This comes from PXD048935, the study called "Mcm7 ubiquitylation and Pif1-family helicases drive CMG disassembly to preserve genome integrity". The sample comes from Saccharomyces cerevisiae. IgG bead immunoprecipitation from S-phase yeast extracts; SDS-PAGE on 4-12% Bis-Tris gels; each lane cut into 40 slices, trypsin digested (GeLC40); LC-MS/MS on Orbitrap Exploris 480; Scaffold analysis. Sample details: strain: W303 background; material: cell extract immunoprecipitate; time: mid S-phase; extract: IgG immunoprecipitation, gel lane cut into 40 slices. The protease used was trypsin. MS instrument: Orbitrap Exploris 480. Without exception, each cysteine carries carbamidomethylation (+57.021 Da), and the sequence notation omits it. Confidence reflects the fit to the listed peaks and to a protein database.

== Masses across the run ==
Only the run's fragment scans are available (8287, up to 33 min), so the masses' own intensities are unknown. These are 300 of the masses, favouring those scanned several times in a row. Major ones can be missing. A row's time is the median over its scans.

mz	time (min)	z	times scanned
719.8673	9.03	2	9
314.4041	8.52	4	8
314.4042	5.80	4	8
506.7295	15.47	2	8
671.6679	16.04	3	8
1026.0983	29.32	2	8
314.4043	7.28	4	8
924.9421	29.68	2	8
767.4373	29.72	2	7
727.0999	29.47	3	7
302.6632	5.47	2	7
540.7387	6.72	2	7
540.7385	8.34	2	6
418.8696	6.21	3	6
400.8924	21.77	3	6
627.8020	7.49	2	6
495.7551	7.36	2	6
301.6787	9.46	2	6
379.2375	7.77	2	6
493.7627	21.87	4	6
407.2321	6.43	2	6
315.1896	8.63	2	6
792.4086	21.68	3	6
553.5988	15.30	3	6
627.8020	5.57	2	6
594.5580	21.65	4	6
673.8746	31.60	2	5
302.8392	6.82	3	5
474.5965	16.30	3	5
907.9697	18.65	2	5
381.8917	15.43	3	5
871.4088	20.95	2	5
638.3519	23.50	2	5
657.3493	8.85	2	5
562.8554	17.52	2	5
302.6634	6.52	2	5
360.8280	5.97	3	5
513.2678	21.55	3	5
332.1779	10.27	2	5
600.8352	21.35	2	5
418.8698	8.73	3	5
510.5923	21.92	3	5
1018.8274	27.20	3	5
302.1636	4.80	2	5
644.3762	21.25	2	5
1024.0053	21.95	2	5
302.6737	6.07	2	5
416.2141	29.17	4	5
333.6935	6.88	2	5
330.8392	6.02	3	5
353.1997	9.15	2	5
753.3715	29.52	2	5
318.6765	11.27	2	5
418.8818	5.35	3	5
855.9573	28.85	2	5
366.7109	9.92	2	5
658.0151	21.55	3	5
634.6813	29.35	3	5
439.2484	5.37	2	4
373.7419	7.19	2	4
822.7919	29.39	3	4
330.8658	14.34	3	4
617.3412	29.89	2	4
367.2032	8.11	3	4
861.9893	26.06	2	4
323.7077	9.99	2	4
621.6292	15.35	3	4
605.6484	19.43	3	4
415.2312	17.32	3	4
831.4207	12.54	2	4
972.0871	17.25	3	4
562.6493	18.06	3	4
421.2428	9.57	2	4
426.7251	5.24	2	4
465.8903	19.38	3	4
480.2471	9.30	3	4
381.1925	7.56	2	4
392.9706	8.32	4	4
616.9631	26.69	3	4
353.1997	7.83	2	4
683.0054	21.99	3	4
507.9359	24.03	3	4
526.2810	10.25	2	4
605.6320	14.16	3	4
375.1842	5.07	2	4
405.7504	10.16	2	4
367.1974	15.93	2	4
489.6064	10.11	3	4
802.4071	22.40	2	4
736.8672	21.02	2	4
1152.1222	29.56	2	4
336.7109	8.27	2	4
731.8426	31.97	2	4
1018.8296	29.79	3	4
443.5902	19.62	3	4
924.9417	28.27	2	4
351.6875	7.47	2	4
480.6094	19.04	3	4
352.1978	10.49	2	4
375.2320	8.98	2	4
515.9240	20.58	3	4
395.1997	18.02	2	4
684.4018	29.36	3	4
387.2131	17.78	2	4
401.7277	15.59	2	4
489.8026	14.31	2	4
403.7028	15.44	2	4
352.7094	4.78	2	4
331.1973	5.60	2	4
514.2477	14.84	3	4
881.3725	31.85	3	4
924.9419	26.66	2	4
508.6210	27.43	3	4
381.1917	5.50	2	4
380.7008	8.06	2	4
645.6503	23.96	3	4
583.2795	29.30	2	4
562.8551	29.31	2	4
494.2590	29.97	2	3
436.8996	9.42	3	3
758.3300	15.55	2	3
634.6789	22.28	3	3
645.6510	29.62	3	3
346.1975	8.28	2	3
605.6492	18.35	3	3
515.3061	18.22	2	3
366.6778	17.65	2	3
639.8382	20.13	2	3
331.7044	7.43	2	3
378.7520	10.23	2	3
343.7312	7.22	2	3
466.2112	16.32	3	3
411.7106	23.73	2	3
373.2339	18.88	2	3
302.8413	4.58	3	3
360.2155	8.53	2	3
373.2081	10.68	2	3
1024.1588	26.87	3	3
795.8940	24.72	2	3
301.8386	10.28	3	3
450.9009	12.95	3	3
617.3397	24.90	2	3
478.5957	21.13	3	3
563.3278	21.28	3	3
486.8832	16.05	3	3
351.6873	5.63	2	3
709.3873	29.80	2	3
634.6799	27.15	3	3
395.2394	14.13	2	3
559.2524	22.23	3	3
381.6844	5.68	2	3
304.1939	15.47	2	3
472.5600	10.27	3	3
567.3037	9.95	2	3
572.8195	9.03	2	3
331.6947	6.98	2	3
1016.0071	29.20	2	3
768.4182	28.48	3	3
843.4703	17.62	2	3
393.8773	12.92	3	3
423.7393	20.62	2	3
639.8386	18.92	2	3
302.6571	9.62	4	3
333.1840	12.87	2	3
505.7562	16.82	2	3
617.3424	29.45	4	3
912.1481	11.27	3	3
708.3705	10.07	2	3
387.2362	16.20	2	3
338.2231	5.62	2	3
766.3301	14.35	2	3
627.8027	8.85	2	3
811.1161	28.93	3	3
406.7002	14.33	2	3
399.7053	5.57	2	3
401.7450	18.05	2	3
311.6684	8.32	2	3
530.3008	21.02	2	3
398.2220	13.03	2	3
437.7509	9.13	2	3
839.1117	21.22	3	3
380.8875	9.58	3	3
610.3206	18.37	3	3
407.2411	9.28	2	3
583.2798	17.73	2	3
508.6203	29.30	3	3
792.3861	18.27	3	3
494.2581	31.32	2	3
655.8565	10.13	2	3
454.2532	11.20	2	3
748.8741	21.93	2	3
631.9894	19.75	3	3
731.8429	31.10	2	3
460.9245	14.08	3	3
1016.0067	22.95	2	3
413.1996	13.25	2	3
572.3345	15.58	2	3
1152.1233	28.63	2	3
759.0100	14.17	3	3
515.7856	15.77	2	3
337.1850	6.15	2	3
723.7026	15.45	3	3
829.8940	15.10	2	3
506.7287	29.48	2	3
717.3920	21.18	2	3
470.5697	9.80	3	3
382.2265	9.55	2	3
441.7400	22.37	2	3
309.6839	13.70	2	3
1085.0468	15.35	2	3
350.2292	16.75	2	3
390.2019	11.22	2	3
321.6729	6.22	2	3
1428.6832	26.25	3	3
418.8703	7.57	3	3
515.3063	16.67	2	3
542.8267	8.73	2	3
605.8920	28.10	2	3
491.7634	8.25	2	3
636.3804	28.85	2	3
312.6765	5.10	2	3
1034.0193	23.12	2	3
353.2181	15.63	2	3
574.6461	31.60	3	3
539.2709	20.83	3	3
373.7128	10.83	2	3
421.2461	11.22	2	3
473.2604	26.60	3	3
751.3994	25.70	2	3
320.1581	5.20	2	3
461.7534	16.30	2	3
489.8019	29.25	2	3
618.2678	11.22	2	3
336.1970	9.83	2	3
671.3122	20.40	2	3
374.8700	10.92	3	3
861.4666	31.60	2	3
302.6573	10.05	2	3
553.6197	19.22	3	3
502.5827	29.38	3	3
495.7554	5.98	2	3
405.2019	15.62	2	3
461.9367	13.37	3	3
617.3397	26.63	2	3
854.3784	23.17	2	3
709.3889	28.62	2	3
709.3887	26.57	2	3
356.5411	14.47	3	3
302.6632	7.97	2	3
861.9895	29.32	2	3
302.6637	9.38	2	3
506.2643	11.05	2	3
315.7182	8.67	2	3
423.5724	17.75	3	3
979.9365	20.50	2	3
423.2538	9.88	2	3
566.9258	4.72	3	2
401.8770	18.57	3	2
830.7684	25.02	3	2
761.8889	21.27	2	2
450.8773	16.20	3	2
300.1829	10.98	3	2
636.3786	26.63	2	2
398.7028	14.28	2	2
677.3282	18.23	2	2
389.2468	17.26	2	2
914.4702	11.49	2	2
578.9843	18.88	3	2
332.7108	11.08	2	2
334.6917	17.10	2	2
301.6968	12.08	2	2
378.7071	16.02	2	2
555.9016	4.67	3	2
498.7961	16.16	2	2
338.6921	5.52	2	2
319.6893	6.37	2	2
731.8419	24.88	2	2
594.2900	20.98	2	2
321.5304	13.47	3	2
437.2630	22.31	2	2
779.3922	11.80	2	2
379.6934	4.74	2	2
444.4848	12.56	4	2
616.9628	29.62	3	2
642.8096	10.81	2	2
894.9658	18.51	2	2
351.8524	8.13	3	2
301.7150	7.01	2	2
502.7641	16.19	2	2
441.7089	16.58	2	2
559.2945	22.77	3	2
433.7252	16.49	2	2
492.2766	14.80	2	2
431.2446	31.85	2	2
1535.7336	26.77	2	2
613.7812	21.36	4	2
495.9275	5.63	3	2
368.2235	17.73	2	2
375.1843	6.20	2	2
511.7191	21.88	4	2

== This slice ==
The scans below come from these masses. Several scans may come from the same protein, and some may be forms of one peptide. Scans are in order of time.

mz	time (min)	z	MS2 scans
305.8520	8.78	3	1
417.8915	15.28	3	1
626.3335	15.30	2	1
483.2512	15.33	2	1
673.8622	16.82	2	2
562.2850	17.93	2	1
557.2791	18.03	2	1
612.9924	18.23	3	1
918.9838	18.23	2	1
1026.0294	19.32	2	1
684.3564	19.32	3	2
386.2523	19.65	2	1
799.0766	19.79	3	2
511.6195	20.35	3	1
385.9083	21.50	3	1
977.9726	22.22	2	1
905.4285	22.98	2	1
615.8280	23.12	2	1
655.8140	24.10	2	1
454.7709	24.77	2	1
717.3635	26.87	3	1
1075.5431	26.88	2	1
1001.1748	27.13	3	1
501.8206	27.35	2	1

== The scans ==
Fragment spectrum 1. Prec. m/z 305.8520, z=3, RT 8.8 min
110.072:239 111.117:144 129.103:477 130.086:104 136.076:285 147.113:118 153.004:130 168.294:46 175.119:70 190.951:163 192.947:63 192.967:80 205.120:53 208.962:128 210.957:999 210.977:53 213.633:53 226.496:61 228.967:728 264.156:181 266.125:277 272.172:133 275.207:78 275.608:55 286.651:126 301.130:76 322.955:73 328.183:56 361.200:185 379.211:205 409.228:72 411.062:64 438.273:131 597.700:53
First choice: HQLVYKK
Probability: 0.80
Protein: Topoisomerase 1-associated factor 1 (TOF1, P53840), if the peptide is right
Assignments: 129.103 = y1-18, 136.076 = imm(Y), 266.125 = b2, 110.072 = imm(H), 379.211 = b3, 361.200 = b3-18, 438.273 = y3, 147.113 = y1, 130.086 = y1-17, 275.207 = y2

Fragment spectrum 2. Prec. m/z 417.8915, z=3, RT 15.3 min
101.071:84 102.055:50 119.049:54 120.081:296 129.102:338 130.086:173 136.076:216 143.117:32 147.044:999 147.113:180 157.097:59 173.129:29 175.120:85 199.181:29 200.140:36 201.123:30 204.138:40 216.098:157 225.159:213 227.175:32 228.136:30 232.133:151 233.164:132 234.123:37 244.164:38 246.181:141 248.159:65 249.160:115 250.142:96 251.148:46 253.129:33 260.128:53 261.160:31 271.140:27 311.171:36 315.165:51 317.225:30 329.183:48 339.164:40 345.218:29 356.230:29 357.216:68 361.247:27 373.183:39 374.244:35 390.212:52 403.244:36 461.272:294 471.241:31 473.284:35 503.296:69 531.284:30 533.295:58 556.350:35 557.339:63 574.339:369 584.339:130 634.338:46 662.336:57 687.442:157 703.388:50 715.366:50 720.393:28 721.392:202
First choice: KFNISEGDITK
Probability: 0.99
Protein: Topoisomerase 1-associated factor 1 (TOF1, P53840)
Assignments: 129.102 = y1-18, 120.081 = imm(F), 147.113 = y1, 130.086 = y1-17, 503.296 = b4, 248.159 = y2, 533.295 = y5, 662.336 = y6, 390.212 = b3, 102.055 = imm(E), 373.183 = b3-17, 361.247 = y3

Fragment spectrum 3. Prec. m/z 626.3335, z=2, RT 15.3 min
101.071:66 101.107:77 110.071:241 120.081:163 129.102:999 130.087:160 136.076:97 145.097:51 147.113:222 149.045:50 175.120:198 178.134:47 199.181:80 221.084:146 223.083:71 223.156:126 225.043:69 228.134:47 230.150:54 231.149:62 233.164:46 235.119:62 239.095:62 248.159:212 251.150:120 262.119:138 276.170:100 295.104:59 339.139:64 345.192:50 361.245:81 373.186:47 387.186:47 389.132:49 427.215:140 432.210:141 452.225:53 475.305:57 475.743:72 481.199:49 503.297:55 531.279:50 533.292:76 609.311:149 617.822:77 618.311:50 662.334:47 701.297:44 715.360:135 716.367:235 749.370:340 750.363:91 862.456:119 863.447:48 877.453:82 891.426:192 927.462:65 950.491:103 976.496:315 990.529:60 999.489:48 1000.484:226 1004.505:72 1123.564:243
Same neutral mass as scan 2, at another charge and at about the same time. Recurring here: that scan's b4, y1, y2, y3, y5 and y6.
First choice: KFNISEGDITK
Probability: 0.99
Protein: Topoisomerase 1-associated factor 1 (TOF1, P53840)
Assignments: 129.102 = y1-18, 749.370 = y7, 976.496 = y9, 1123.564 = y10, 147.113 = y1, 248.159 = y2, 891.426 = b8, 120.081 = imm(F), 130.087 = y1-17, 862.456 = y8, 276.170 = b2, 361.245 = y3, 101.107 = a1, 617.822 = precursor-17^2+, 533.292 = y5, 1004.505 = b9, 475.305 = a4, 503.297 = b4, 230.150 = y2-18, 389.132 = int. SEGD, 387.186 = int. ISEG, 373.186 = b3-17, 662.334 = y6

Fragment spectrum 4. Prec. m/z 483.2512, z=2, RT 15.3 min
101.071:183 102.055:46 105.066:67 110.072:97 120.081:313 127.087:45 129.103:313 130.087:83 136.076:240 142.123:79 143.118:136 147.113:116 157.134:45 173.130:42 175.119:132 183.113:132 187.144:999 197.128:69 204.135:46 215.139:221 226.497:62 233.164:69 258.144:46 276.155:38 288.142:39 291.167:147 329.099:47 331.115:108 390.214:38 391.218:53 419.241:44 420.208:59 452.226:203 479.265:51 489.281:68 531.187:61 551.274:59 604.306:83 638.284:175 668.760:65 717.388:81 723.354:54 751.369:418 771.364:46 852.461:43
First choice: TILSMESGK
Probability: 0.99
Protein: Topoisomerase 1-associated factor 1 (TOF1, P53840)
Assignments: 187.144 = a2, 751.369 = y7, 129.103 = y1-18, 215.139 = b2, 638.284 = y6, 291.167 = y3, 147.113 = y1, 130.087 = y1-17, 197.128 = b2-18, 420.208 = y4, 102.055 = imm(E), 204.135 = y2

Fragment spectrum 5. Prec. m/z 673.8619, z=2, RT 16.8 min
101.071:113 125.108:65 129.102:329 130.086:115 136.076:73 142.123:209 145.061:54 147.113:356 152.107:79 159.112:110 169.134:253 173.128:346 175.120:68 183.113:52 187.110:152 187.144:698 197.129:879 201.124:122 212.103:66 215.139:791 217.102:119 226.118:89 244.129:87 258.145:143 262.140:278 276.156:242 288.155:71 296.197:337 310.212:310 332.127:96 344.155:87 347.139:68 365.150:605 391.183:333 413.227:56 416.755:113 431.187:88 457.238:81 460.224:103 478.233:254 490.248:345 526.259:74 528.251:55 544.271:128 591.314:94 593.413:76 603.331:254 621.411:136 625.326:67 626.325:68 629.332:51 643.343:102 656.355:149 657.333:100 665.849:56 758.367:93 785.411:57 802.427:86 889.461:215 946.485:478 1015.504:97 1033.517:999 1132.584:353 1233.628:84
First choice: LTVSGSQALVDEK
Probability: 0.99
Protein: Topoisomerase 1-associated factor 1 (TOF1, P53840)
Assignments: 1033.517 = y10, 197.129 = b2-18, 215.139 = b2, 187.144 = a2, 946.485 = y9, 147.113 = y1, 1132.584 = y11, 173.128 = int. TV-28, 490.248 = y4, 296.197 = b3-18, 391.183 = y3, 129.102 = y1-18, 603.331 = y5, 276.156 = y2, 889.461 = y8, 656.355 = y6-18, 258.145 = y2-18, 201.124 = int. TV, 130.086 = y1-17, 101.071 = imm(Q), 1015.504 = y10-18, 226.118 = int. VSG-18, 244.129 = int. VSG, 344.155 = int. GSQA, 802.427 = y7, 1233.628 = y12, 288.155 = int. TVS, 785.411 = y7-17, 145.061 = int. SG, 183.113 = int. TV-18

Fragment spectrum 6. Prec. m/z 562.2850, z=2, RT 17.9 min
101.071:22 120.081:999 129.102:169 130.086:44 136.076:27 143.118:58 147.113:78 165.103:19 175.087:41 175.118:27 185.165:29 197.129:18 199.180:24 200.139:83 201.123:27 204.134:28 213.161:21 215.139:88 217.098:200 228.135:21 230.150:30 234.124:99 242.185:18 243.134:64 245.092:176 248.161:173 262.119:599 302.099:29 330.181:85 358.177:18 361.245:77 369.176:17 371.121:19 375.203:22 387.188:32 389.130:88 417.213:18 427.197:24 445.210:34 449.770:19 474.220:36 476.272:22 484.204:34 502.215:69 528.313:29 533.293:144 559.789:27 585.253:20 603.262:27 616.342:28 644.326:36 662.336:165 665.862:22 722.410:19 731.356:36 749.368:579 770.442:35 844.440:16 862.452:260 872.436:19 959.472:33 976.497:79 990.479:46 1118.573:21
Relative to scan 3, this peptide measures about 128.10 Da lighter. Recurring here: that scan's y1, y2, y3, y5, y6, y7, y8 and y9. Moved by the same mass: that scan's b4 to 375.203 (b3 here).
First choice: FNISEGDITK
Probability: 0.99
Protein: Topoisomerase 1-associated factor 1 (TOF1, P53840)
Assignments: 120.081 = imm(F), 262.119 = b2, 749.368 = y7, 862.452 = y8, 245.092 = b2-17, 248.161 = y2, 129.102 = y1-18, 662.336 = y6, 533.293 = y5, 234.124 = a2, 215.139 = int. IT, 389.130 = int. SEGD, 200.139 = int. NI-28, 976.497 = y9, 147.113 = y1, 361.245 = y3, 130.086 = y1-17, 644.326 = y6-18, 731.356 = y7-18, 445.210 = b4-17, 959.472 = y9-17, 387.188 = int. ISEG, 230.150 = y2-18, 302.099 = int. EGD, 201.123 = int. IS, 375.203 = b3, 476.272 = y4, 228.135 = int. NI, 197.129 = int. IT-18, 358.177 = b3-17, 844.440 = y8-18

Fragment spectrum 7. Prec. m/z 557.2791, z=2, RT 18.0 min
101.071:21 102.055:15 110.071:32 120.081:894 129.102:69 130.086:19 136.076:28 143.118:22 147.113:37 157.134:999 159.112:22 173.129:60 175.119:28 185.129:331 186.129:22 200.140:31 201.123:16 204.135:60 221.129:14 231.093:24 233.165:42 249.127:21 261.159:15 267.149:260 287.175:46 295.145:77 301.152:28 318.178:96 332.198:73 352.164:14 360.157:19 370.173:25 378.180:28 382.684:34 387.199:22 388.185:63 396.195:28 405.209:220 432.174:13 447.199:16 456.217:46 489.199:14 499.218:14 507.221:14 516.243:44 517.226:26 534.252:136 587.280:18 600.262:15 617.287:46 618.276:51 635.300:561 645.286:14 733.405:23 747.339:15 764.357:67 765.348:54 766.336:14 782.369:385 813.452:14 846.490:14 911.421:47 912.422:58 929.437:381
First choice: AIFFTESNGK
Probability: 0.90
Protein: Topoisomerase 1-associated factor 1 (TOF1, P53840)
Assignments: 157.134 = a2, 120.081 = imm(F), 635.300 = y6, 782.369 = y7, 929.437 = y8, 185.129 = b2, 267.149 = int. FF-28, 405.209 = y4, 534.252 = y5, 318.178 = y3, 295.145 = int. FF, 332.198 = b3, 129.102 = y1-18, 764.357 = y7-18, 388.185 = y4-17, 204.135 = y2, 765.348 = y7-17, 618.276 = y6-17, 911.421 = y8-18, 456.217 = y8-18^2+, 617.287 = y6-18, 516.243 = y5-18, 233.165 = int. IF-28, 147.113 = y1, 382.684 = y7-18^2+, 378.180 = int. FFT-18, 301.152 = y3-17, 396.195 = int. FFT, 517.226 = y5-17, 387.199 = y4-18, 130.086 = y1-17, 261.159 = int. IF, 102.055 = imm(E), 432.174 = int. TESN

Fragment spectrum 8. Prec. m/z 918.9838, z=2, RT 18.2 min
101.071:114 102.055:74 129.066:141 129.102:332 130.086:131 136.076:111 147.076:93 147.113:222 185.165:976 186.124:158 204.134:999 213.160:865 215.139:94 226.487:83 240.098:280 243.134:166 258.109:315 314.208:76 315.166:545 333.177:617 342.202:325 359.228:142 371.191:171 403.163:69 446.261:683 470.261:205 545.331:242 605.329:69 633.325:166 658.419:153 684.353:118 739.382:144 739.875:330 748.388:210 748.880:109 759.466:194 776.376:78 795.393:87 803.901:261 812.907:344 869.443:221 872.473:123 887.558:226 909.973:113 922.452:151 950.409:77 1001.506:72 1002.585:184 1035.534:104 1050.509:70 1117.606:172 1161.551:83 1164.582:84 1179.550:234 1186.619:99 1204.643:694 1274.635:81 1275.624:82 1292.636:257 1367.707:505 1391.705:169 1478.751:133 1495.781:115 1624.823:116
First choice: VLEQYSDDKTLVIEGK
Probability: 0.99
Protein: Topoisomerase 1-associated factor 1 (TOF1, P53840)
Assignments: 204.134 = y2, 185.165 = a2, 213.160 = b2, 1204.643 = y11, 446.261 = y4, 333.177 = y3, 315.166 = y3-18, 1367.707 = y12, 812.907 = y14^2+, 129.102 = y1-18, 739.875 = y13-17^2+, 342.202 = b3, 258.109 = int. EQ, 240.098 = int. EQ-18, 803.901 = y14-18^2+, 1292.636 = b11, 545.331 = y5, 1179.550 = b10, 887.558 = y8, 147.113 = y1, 869.443 = y15^2+, 748.388 = y13^2+, 470.261 = b4, 759.466 = y7, 1002.585 = y9, 1117.606 = y10, 371.191 = int. LEQ, 1391.705 = b12, 243.134 = int. LE, 633.325 = b5, 186.124 = y2-18, 658.419 = y6, 739.382 = y13-18^2+, 1478.751 = y13-17, 130.086 = y1-17, 684.353 = y12^2+, 101.071 = imm(Q), 909.973 = precursor-18^2+, 136.076 = imm(Y), 215.139 = int. TL, 1161.551 = b10-18, 1274.635 = b11-18, 950.409 = b8, 314.208 = a3, 102.055 = imm(E), 605.329 = a5

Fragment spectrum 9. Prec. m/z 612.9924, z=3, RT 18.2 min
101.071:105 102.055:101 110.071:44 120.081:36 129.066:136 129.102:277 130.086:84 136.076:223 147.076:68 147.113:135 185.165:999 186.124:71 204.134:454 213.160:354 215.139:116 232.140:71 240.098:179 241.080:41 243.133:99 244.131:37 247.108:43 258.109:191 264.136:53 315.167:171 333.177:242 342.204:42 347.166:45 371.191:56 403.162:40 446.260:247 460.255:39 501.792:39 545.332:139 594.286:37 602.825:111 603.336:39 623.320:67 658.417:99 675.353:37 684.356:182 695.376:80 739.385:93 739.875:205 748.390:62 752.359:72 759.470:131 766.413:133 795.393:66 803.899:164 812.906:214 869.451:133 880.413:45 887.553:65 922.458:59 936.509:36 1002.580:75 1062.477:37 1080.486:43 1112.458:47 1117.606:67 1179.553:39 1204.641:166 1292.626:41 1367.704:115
The same neutral mass as scan 8, in a different charge state and at about the same time. Recurring here: scan 8's y9, y10, y11, y12, y12^2+, y13^2+, y14^2+ and y15^2+.
First choice: VLEQYSDDKTLVIEGK
Probability: 0.99
Protein: Topoisomerase 1-associated factor 1 (TOF1, P53840)
Assignments: 185.165 = a2, 204.134 = y2, 213.160 = b2, 129.102 = y1-18, 446.260 = y4, 333.177 = y3, 136.076 = imm(Y), 812.906 = y14^2+, 739.875 = y13-17^2+, 258.109 = int. EQ, 684.356 = y12^2+, 240.098 = int. EQ-18, 315.167 = y3-18, 1204.641 = y11, 803.899 = y14-18^2+, 545.332 = y5, 147.113 = y1, 869.451 = y15^2+, 759.470 = y7, 215.139 = int. TL, 1367.704 = y12, 602.825 = y11^2+, 101.071 = imm(Q), 102.055 = imm(E), 658.417 = y6, 243.133 = int. LE, 739.385 = y13-18^2+, 130.086 = y1-17, 1002.580 = y9, 186.124 = y2-18, 1117.606 = y10, 887.553 = y8, 748.390 = y13^2+, 371.191 = int. LEQ, 342.204 = b3, 1292.626 = b11, 501.792 = y9^2+, 1179.553 = b10, 244.131 = int. DK, 675.353 = y12-18^2+

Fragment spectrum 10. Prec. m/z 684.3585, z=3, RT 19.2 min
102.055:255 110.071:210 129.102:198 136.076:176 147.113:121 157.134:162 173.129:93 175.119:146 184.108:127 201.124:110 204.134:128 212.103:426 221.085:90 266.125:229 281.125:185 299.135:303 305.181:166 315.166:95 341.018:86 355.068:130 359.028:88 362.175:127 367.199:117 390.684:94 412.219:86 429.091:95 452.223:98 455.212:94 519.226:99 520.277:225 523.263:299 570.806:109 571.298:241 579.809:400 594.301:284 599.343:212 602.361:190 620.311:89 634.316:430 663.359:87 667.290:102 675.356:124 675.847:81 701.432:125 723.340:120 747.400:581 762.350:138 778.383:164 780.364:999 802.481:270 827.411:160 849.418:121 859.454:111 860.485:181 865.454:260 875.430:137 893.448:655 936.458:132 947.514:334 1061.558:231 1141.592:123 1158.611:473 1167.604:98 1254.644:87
First choice: HQSVAAEGLPNSLLNSQTGK
Probability: 0.99
Protein: Topoisomerase 1-associated factor 1 (TOF1, P53840)
Assignments: 780.364 = b8, 893.448 = b9, 747.400 = y7, 1158.611 = y11, 634.316 = y6, 212.103 = int. PN, 579.809 = y11^2+, 947.514 = y9, 299.135 = int. PNS, 523.263 = b5, 594.301 = b6, 865.454 = a9, 102.055 = imm(E), 571.298 = y11-17^2+, 1061.558 = y10, 266.125 = b2, 520.277 = y5, 110.071 = imm(H), 129.102 = y1-18, 281.125 = int. PNS-18, 860.485 = y8, 305.181 = y3, 762.350 = b8-18, 875.430 = b9-18, 204.134 = y2, 184.108 = int. PN-28, 362.175 = b7^2+, 1141.592 = y11-17, 147.113 = y1, 723.340 = b7, 201.124 = int. SL, 570.806 = y11-18^2+, 452.223 = b4, 315.166 = int. QSV, 390.684 = b8^2+, 173.129 = int. SL-28, 412.219 = int. LPNS

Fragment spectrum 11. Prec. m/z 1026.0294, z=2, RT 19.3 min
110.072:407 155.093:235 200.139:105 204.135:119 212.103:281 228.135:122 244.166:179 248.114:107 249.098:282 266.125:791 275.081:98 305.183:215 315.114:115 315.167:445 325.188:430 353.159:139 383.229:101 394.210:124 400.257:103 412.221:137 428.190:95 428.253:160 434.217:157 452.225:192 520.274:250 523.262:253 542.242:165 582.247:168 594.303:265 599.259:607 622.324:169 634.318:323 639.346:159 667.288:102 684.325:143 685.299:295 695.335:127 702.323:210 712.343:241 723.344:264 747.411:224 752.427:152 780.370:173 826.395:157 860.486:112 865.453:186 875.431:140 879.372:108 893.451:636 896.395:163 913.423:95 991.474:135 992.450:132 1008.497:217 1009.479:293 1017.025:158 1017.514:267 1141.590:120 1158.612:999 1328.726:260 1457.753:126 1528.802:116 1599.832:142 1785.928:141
Same neutral mass as scan 10, at another charge and at about the same time. Shared peaks include scan 10's b9, y2, y3, y5, y6, y7, y8 and y11.
First choice: HQSVAAEGLPNSLLNSQTGK
Probability: 0.99
Protein: Topoisomerase 1-associated factor 1 (TOF1, P53840)
Assignments: 1158.612 = y11, 266.125 = b2, 893.451 = b9, 315.167 = int. QSV, 325.188 = int. LPN, 110.072 = imm(H), 634.318 = y6, 249.098 = b2-17, 212.103 = int. PN, 1017.514 = precursor-17^2+, 594.303 = b6, 723.344 = b7, 1328.726 = y13, 523.262 = b5, 520.274 = y5, 747.411 = y7, 305.183 = y3, 452.225 = b4, 865.453 = a9, 780.370 = b8, 428.253 = int. NSLL, 639.346 = int. PNSLLN, 1017.025 = precursor-18^2+, 434.217 = b4-18, 1599.832 = y16, 1785.928 = y18, 875.431 = b9-18, 353.159 = b3, 412.221 = int. LPNS, 1457.753 = y14, 228.135 = int. LN, 1141.590 = y11-17, 204.135 = y2, 1528.802 = y15, 860.486 = y8, 248.114 = b2-18, 200.139 = int. LN-28

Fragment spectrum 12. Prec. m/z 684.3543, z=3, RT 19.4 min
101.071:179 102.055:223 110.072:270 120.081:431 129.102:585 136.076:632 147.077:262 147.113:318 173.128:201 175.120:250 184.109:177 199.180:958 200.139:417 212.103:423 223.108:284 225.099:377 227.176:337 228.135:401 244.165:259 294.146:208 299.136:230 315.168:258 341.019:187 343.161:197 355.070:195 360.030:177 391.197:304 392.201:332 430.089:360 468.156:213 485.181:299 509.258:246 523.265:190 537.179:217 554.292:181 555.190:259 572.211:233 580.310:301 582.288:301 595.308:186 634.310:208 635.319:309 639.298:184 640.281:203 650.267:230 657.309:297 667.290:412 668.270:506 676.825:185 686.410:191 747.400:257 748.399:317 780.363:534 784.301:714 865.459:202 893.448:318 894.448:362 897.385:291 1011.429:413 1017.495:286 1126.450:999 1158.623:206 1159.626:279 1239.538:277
The same neutral mass as scan 11, in a different charge state and at about the same time. Recurring here: that scan's b5, b8, b9, y6, y7 and y11.
First choice: HQSVAAEGLPNSLLNSQTGK
Probability: 0.90
Protein: Topoisomerase 1-associated factor 1 (TOF1, P53840)
Assignments: 129.102 = y1-18, 780.363 = b8, 894.448 = b9 M+1, 147.113 = y1, 893.448 = b9, 1159.626 = y11 M+1, 110.072 = imm(H), 747.400 = y7, 102.055 = imm(E), 634.310 = y6, 1158.623 = y11, 865.459 = a9, 523.265 = b5, 101.071 = imm(Q)

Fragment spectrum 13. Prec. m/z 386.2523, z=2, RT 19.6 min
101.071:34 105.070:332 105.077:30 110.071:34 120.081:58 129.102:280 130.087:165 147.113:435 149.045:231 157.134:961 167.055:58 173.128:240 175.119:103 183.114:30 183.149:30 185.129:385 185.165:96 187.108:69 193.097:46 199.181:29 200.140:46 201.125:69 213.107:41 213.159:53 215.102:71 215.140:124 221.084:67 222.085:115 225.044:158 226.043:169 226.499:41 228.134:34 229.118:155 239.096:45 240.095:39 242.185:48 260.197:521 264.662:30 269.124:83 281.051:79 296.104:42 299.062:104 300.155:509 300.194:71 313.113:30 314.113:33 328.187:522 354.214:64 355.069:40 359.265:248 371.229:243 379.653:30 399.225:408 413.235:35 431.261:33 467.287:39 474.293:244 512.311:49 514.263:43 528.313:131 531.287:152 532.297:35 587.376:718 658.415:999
First choice: LALDVIK
Probability: 0.99
Protein: Topoisomerase 1-associated factor 1 (TOF1, P53840)
Assignments: 658.415 = y6, 157.134 = a2, 587.376 = y5, 328.187 = int. LDV, 260.197 = y2, 300.155 = int. ALD, 147.113 = y1, 399.225 = int. ALDV, 185.129 = b2, 129.102 = y1-18, 359.265 = y3, 474.293 = y4, 130.087 = y1-17, 229.118 = int. LD, 185.165 = int. VI-28, 215.102 = int. DV, 187.108 = int. DV-28, 201.125 = int. LD-28, 213.159 = int. VI, 512.311 = b5, 242.185 = y2-18, 413.235 = b4

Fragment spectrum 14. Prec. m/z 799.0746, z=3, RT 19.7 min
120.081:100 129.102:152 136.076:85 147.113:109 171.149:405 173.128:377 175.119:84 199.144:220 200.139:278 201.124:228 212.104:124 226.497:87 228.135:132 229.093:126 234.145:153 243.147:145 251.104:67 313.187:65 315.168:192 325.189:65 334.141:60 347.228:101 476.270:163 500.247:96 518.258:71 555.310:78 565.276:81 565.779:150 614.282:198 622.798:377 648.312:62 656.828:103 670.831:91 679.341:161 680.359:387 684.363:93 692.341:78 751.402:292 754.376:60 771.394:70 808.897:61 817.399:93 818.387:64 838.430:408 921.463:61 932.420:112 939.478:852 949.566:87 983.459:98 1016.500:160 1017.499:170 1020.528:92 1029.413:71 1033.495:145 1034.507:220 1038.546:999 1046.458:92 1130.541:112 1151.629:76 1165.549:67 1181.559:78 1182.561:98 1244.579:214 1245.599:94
First choice: VVNKNESSSANNIVTSAGFELSK
Probability: 0.99
Protein: Topoisomerase 1-associated factor 1 (TOF1, P53840)
Assignments: 1038.546 = y10, 939.478 = y9, 838.430 = y8, 171.149 = a2, 680.359 = y6, 622.798 = b12^2+, 173.128 = int. VT-28, 751.402 = y7, 200.139 = int. NI-28, 201.124 = int. VT, 199.144 = b2, 1244.579 = b12, 614.282 = b12-17^2+, 1017.499 = b10 M+1, 476.270 = y4, 679.341 = b13^2+, 1016.500 = b10, 234.145 = y2, 129.102 = y1-18, 565.779 = b11^2+, 243.147 = int. NK, 1033.495 = y20-17^2+, 228.135 = int. NI, 229.093 = int. NN, 1130.541 = b11, 147.113 = y1, 347.228 = y3, 120.081 = imm(F), 684.363 = b6, 1020.528 = y10-18, 670.831 = b13-17^2+, 1151.629 = y11, 771.394 = b7, 313.187 = b3, 921.463 = y9-18, 334.141 = int. GFE, 754.376 = b7-17

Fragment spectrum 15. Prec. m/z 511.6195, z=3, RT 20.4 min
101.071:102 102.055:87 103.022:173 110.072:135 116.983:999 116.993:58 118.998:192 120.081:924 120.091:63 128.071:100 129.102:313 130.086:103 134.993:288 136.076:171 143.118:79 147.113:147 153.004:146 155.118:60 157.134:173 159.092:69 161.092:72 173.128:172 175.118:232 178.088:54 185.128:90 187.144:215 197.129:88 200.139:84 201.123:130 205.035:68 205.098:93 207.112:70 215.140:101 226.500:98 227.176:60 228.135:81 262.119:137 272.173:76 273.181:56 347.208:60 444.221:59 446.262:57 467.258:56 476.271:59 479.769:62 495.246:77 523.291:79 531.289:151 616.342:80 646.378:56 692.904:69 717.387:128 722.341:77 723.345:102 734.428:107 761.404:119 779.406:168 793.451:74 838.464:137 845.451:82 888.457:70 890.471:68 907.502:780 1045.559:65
First choice: FGGLLSIQTPDKTR
Probability: 0.99
Protein: Topoisomerase 1-associated factor 1 (TOF1, P53840)
Assignments: 120.081 = imm(F), 175.118 = y1, 262.119 = b3, 717.387 = y6, 101.071 = imm(Q), 205.098 = b2, 845.451 = y7, 228.135 = int. GGL, 616.342 = y5, 523.291 = y9^2+, 1045.559 = y9, 479.769 = y8^2+

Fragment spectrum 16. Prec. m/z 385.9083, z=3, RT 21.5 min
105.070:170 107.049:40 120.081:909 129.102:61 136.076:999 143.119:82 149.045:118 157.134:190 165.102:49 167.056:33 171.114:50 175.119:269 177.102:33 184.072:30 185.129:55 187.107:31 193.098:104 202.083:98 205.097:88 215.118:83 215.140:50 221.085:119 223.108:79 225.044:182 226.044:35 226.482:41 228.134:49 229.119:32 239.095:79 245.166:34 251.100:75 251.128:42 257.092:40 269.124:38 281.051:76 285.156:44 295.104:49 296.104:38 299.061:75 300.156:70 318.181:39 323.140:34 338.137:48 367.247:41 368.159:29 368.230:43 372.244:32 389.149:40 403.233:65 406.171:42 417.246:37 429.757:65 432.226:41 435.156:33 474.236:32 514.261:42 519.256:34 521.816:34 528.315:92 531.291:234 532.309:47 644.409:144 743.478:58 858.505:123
Relative to scan 13, this peptide measures about 384.21 Da heavier. Recurring here: that scan's b2. Shifted by that mass: scan 13's y2 to 644.409 (y5 here), y3 to 743.478 (y6 here), y4 to 858.505 (y7 here).
First choice: LALDVIKIDR
Probability: 0.99
Protein: Topoisomerase 1-associated factor 1 (TOF1, P53840)
Assignments: 175.119 = y1, 157.134 = a2, 644.409 = y5, 858.505 = y7, 429.757 = y7^2+, 403.233 = y3, 743.478 = y6, 185.129 = b2, 521.816 = y9^2+, 372.244 = y6^2+

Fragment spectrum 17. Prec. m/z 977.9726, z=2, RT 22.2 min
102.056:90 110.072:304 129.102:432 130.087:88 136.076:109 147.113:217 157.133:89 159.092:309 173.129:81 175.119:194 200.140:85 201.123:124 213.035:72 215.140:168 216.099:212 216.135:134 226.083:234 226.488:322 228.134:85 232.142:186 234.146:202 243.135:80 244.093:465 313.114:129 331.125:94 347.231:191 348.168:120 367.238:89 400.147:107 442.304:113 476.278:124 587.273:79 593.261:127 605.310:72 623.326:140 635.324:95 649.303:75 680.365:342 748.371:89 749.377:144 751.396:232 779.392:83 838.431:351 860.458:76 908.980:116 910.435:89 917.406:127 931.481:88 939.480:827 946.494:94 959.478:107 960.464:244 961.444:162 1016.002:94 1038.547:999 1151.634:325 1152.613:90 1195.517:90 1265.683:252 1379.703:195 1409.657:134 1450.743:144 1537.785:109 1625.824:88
Relative to scan 14, this peptide measures about 440.27 Da lighter. Shared peaks include that scan's y3, y4, y6, y7, y8, y9, y10 and y11. Shifted by that mass: scan 14's b6 to 244.093 (b2 here), b7 to 331.125 (b3 here).
First choice: NESSSANNIVTSAGFELSK
Probability: 0.99
Protein: Topoisomerase 1-associated factor 1 (TOF1, P53840)
Assignments: 1038.547 = y10, 939.480 = y9, 244.093 = b2, 129.102 = y1-18, 838.431 = y8, 680.365 = y6, 1151.634 = y11, 1265.683 = y12, 226.083 = b2-18, 751.396 = y7, 147.113 = y1, 216.099 = a2, 234.146 = y2, 1379.703 = y13, 347.231 = y3, 215.140 = int. EL-28, 1450.743 = y14, 216.135 = y2-18, 313.114 = b3-18, 917.406 = b9, 476.278 = y4, 201.123 = int. VT, 1537.785 = y15, 400.147 = b4-18, 331.125 = b3, 102.056 = imm(E), 130.087 = y1-17, 200.140 = int. NI-28, 228.134 = int. NI, 173.129 = int. VT-28, 243.135 = int. EL

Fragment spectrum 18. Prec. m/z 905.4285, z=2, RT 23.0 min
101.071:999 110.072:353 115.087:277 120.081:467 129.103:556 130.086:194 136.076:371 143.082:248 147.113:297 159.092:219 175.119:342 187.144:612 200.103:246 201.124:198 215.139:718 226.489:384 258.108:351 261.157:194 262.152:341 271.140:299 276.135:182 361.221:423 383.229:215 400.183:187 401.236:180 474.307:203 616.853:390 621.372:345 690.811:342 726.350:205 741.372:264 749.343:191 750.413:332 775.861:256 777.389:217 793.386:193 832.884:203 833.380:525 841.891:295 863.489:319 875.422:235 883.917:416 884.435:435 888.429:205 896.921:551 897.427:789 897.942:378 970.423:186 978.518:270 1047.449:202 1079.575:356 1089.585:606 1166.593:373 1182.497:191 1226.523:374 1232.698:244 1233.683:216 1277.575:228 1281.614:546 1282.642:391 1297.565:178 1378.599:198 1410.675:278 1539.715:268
First choice: AAQEEDSTDIEFIVSR
Probability: 0.99
Protein: Topoisomerase 1-associated factor 1 (TOF1, P53840)
Assignments: 101.071 = imm(Q), 897.427 = precursor-17^2+ M+1, 896.921 = precursor-17^2+, 1281.614 = y11, 120.081 = imm(F), 361.221 = y3, 1166.593 = y10, 1079.575 = y9, 621.372 = y5, 175.119 = y1, 262.152 = y2, 750.413 = y6, 863.489 = y7, 271.140 = b3, 1410.675 = y12, 115.087 = a2, 978.518 = y8, 1539.715 = y13, 143.082 = b2, 474.307 = y4, 400.183 = b4

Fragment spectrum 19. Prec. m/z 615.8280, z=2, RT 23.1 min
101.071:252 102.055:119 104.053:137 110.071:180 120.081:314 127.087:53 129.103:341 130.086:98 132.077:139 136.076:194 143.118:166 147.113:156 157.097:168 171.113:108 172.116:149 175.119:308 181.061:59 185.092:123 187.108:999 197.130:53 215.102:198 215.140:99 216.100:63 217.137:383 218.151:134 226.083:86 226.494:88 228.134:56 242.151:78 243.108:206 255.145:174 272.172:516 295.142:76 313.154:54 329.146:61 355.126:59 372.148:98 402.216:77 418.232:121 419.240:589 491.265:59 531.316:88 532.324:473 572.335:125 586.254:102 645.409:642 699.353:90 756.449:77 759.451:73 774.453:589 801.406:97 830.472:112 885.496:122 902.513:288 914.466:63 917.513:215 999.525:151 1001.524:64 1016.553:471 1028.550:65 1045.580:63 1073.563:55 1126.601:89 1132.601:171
First choice: DVNQELLFPR
Probability: 0.99
Protein: Topoisomerase 1-associated factor 1 (TOF1, P53840)
Assignments: 187.108 = a2, 645.409 = y5, 419.240 = y3, 774.453 = y6, 272.172 = y2, 532.324 = y4, 1016.553 = y8, 120.081 = imm(F), 175.119 = y1, 902.513 = y7, 101.071 = imm(Q), 243.108 = int. NQ, 215.102 = b2, 255.145 = y2-17, 999.525 = y8-17, 102.055 = imm(E), 372.148 = int. NQE, 402.216 = y3-17, 329.146 = b3

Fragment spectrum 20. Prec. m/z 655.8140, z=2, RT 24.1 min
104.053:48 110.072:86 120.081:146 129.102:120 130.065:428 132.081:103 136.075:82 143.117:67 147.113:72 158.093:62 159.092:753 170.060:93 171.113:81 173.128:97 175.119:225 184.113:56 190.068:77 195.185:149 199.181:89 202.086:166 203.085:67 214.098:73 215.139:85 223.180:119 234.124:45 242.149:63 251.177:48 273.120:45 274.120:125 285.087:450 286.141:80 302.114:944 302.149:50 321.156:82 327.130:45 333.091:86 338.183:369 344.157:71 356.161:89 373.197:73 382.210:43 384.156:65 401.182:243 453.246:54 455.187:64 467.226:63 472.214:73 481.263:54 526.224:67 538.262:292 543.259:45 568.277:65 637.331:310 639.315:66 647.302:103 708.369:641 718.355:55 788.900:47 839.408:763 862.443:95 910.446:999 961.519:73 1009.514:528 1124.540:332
First choice: WDVAMAVAEYR
Probability: 0.99
Protein: Topoisomerase 1-associated factor 1 (TOF1, P53840)
Assignments: 910.446 = y8, 302.114 = b2, 839.408 = y7, 159.092 = imm(W), 708.369 = y6, 1009.514 = y9, 338.183 = y2, 1124.540 = y10, 637.331 = y5, 538.262 = y4, 401.182 = b3, 175.119 = y1, 274.120 = a2, 647.302 = precursor-17^2+, 321.156 = y2-17, 136.075 = imm(Y), 171.113 = int. VA, 286.141 = int. DVA, 472.214 = b4, 203.085 = int. AM, 143.117 = int. VA-28, 467.226 = y3, 242.149 = int. AVA, 158.093 = y1-17, 104.053 = imm(M)

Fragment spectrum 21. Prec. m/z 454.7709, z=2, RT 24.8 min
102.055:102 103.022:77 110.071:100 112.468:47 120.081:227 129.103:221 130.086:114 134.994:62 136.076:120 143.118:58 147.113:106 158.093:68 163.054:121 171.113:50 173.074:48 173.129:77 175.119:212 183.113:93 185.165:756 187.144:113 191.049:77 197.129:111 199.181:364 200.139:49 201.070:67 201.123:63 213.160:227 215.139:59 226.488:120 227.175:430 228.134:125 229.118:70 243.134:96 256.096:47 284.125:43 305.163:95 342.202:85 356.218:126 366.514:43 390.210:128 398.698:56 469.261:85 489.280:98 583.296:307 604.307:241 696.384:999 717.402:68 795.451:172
First choice: LVLNFFR
Probability: 0.98
Protein: Topoisomerase 1-associated factor 1 (TOF1, P53840)
Assignments: 696.384 = y5, 185.165 = a2, 583.296 = y4, 120.081 = imm(F), 213.160 = b2, 175.119 = y1, 795.451 = y6, 228.134 = int. LN, 305.163 = y2-17, 469.261 = y3, 158.093 = y1-17, 717.402 = b6-17, 200.139 = int. LN-28

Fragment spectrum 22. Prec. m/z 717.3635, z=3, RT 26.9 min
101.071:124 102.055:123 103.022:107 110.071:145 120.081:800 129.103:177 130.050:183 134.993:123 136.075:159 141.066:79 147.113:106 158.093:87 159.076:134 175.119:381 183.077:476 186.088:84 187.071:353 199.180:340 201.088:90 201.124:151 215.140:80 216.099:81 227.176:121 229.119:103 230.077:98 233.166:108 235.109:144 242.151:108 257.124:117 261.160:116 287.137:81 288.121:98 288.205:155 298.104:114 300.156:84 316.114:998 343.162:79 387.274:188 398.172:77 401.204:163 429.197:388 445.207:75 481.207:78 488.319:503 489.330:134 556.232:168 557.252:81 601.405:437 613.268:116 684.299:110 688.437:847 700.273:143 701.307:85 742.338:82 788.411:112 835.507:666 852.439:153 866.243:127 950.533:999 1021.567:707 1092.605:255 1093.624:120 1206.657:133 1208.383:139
First choice: [Acetyl]-SADLQQGTTNAADFSLTVLR
Probability: 0.99
Protein: Topoisomerase 1-associated factor 1 (TOF1, P53840)
Assignments: 950.533 = y8, 316.114 = b3, 688.437 = y6, 120.081 = imm(F), 1021.567 = y9, 835.507 = y7, 488.319 = y4, 183.077 = b2-18, 601.405 = y5, 429.197 = b4, 175.119 = y1, 187.071 = int. AD, 1092.605 = y10, 387.274 = y3, 130.050 = b1, 401.204 = a4, 288.205 = y2, 852.439 = y16-18^2+, 201.124 = int. SL, 235.109 = int. FS, 159.076 = int. GT, 1206.657 = y11, 101.071 = imm(Q), 102.055 = a1, 257.124 = int. QQ, 298.104 = b3-18, 788.411 = y15-18^2+, 242.151 = int. LQ, 229.119 = int. DL, 288.121 = a3, 201.088 = b2, 158.093 = y1-17, 186.088 = int. QG, 300.156 = int. ADL, 742.338 = b7, 287.137 = int. QGT, 557.252 = b5, 216.099 = int. TN, 215.140 = int. LT, 141.066 = int. GT-18

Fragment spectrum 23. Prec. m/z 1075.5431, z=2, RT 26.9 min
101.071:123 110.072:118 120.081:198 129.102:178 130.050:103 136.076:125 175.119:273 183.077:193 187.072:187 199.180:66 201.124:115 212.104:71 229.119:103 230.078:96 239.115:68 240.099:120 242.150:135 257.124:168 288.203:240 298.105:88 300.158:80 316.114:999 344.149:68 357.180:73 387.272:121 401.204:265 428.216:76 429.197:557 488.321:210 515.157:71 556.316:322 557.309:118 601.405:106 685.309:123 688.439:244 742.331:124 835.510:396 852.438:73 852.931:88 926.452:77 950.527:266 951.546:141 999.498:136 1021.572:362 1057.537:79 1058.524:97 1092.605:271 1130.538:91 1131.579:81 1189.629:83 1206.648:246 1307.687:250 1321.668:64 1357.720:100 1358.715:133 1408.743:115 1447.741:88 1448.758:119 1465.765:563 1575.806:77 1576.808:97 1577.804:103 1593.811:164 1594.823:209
Same neutral mass as scan 22, in a different charge state and at about the same time. Shared peaks include scan 22's y4, y5, y6, y7, y8, y9, y10 and y11.
First choice: [Acetyl]-SADLQQGTTNAADFSLTVLR
Probability: 0.99
Protein: Topoisomerase 1-associated factor 1 (TOF1, P53840)
Assignments: 316.114 = b3, 1465.765 = y14, 429.197 = b4, 835.510 = y7, 1021.572 = y9, 175.119 = y1, 1092.605 = y10, 950.527 = y8, 401.204 = a4, 1307.687 = y12, 1206.648 = y11, 688.439 = y6, 288.203 = y2, 488.321 = y4, 1594.823 = y15 M+1, 120.081 = imm(F), 183.077 = b2-18, 187.072 = int. AD, 257.124 = int. QQ, 1593.811 = y15, 242.150 = int. LQ, 742.331 = b7, 685.309 = b6, 101.071 = imm(Q), 387.272 = y3, 1448.758 = y14-17, 1408.743 = y13, 201.124 = int. SL, 601.405 = y5, 1577.804 = y15-17 M+1, 130.050 = b1, 229.119 = int. DL, 1576.808 = y15-17, 852.931 = y16-17^2+, 298.105 = b3-18, 1447.741 = y14-18, 1189.629 = y11-17, 300.158 = int. ADL, 1575.806 = y15-18, 428.216 = int. ADLQ, 852.438 = y16-18^2+, 357.180 = int. DLQ

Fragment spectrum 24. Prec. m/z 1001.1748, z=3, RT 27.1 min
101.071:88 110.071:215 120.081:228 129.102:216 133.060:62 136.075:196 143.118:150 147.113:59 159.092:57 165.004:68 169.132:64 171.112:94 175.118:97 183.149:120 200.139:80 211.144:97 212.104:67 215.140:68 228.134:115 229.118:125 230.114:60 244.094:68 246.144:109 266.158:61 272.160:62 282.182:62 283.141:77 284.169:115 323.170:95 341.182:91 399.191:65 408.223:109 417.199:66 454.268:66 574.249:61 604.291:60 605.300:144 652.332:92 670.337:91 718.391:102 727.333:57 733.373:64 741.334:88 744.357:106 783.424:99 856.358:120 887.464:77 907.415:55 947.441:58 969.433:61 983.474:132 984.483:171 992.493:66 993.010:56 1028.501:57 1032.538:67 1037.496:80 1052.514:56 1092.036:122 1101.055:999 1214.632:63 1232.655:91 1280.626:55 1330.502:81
First choice: GITSIDTLPPNVSMDDISLNTVISSFHK
Probability: 0.90
Protein: Topoisomerase 1-associated factor 1 (TOF1, P53840)
Assignments: 1101.055 = y20^2+, 120.081 = imm(F), 129.102 = y1-18, 110.071 = imm(H), 143.118 = a2, 605.300 = y5, 229.118 = int. ID, 1092.036 = y20-18^2+, 183.149 = int. LP-28, 284.169 = y2, 228.134 = int. LN, 408.223 = int. PPNV, 718.391 = y6, 783.424 = b8-18, 211.144 = int. LP, 171.112 = b2, 670.337 = b7-18, 1232.655 = y11, 341.182 = b4-18, 200.139 = int. LN-28, 215.140 = int. IT, 1032.538 = y9, 212.104 = int. PN, 454.268 = b5-18, 417.199 = int. TSID, 1214.632 = y11-18, 272.160 = b3, 266.158 = y2-18, 147.113 = y1, 1052.514 = y19^2+

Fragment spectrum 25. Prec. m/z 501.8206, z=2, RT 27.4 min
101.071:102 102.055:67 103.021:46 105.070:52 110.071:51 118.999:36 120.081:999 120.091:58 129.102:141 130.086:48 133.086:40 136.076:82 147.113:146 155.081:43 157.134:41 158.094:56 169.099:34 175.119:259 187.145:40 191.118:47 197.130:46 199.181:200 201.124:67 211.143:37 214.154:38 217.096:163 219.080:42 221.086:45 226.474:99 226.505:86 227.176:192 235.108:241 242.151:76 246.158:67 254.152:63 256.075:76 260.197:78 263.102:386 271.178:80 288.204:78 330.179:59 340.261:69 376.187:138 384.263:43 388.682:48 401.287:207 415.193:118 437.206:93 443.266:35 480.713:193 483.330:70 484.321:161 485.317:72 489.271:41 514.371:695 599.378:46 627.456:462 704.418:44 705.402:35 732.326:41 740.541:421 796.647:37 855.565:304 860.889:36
First choice: FDLIILLR
Probability: 0.99
Protein: Topoisomerase 1-associated factor 1 (TOF1, P53840)
Assignments: 120.081 = imm(F), 514.371 = y4, 627.456 = y5, 740.541 = y6, 263.102 = b2, 855.565 = y7, 175.119 = y1, 235.108 = a2, 401.287 = y3, 199.181 = int. LI-28, 227.176 = int. LI, 376.187 = b3, 271.178 = y2-17, 288.204 = y2, 340.261 = int. LII, 158.094 = y1-17, 384.263 = y3-17, 489.271 = b4

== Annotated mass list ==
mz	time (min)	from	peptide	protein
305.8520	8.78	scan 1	HQLVYKK (uncertain)	TOF1, if the peptide is right
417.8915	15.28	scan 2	KFNISEGDITK	TOF1
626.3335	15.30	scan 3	KFNISEGDITK	TOF1
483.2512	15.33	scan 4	TILSMESGK	TOF1
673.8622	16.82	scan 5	LTVSGSQALVDEK	TOF1
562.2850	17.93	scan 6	FNISEGDITK	TOF1
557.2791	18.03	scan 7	AIFFTESNGK	TOF1
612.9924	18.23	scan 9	VLEQYSDDKTLVIEGK	TOF1
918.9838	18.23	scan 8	VLEQYSDDKTLVIEGK	TOF1
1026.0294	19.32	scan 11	HQSVAAEGLPNSLLNSQTGK	TOF1
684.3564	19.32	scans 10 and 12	HQSVAAEGLPNSLLNSQTGK	TOF1
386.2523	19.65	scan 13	LALDVIK	TOF1
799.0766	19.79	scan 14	VVNKNESSSANNIVTSAGFELSK	TOF1
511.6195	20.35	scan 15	FGGLLSIQTPDKTR	TOF1
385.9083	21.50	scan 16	LALDVIKIDR	TOF1
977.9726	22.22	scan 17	NESSSANNIVTSAGFELSK	TOF1
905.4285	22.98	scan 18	AAQEEDSTDIEFIVSR	TOF1
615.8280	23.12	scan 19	DVNQELLFPR	TOF1
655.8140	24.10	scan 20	WDVAMAVAEYR	TOF1
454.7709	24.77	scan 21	LVLNFFR	TOF1
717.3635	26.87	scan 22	[Acetyl]-SADLQQGTTNAADFSLTVLR	TOF1
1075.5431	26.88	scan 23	[Acetyl]-SADLQQGTTNAADFSLTVLR	TOF1
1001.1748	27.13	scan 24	GITSIDTLPPNVSMDDISLNTVISSFHK	TOF1
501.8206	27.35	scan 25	FDLIILLR	TOF1

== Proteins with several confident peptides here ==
- Scans 2, 3, 4, 5, 6, 7, 8, 9, 10, 11, 12, 13, 14, 15, 16, 17, 18, 19, 20, 21, 22, 23, 24 and 25: 19 peptides of Topoisomerase 1-associated factor 1 (TOF1, P53840). These scans cover residues 2-21, 72-82, 166-174, 182-191, 204-210, 232-259, 296-305, 315-337, 360-386, 406-435, 548-563, 601-616, 622-632 and 713-720 of its 1238 residues. Scan 1 may belong here too.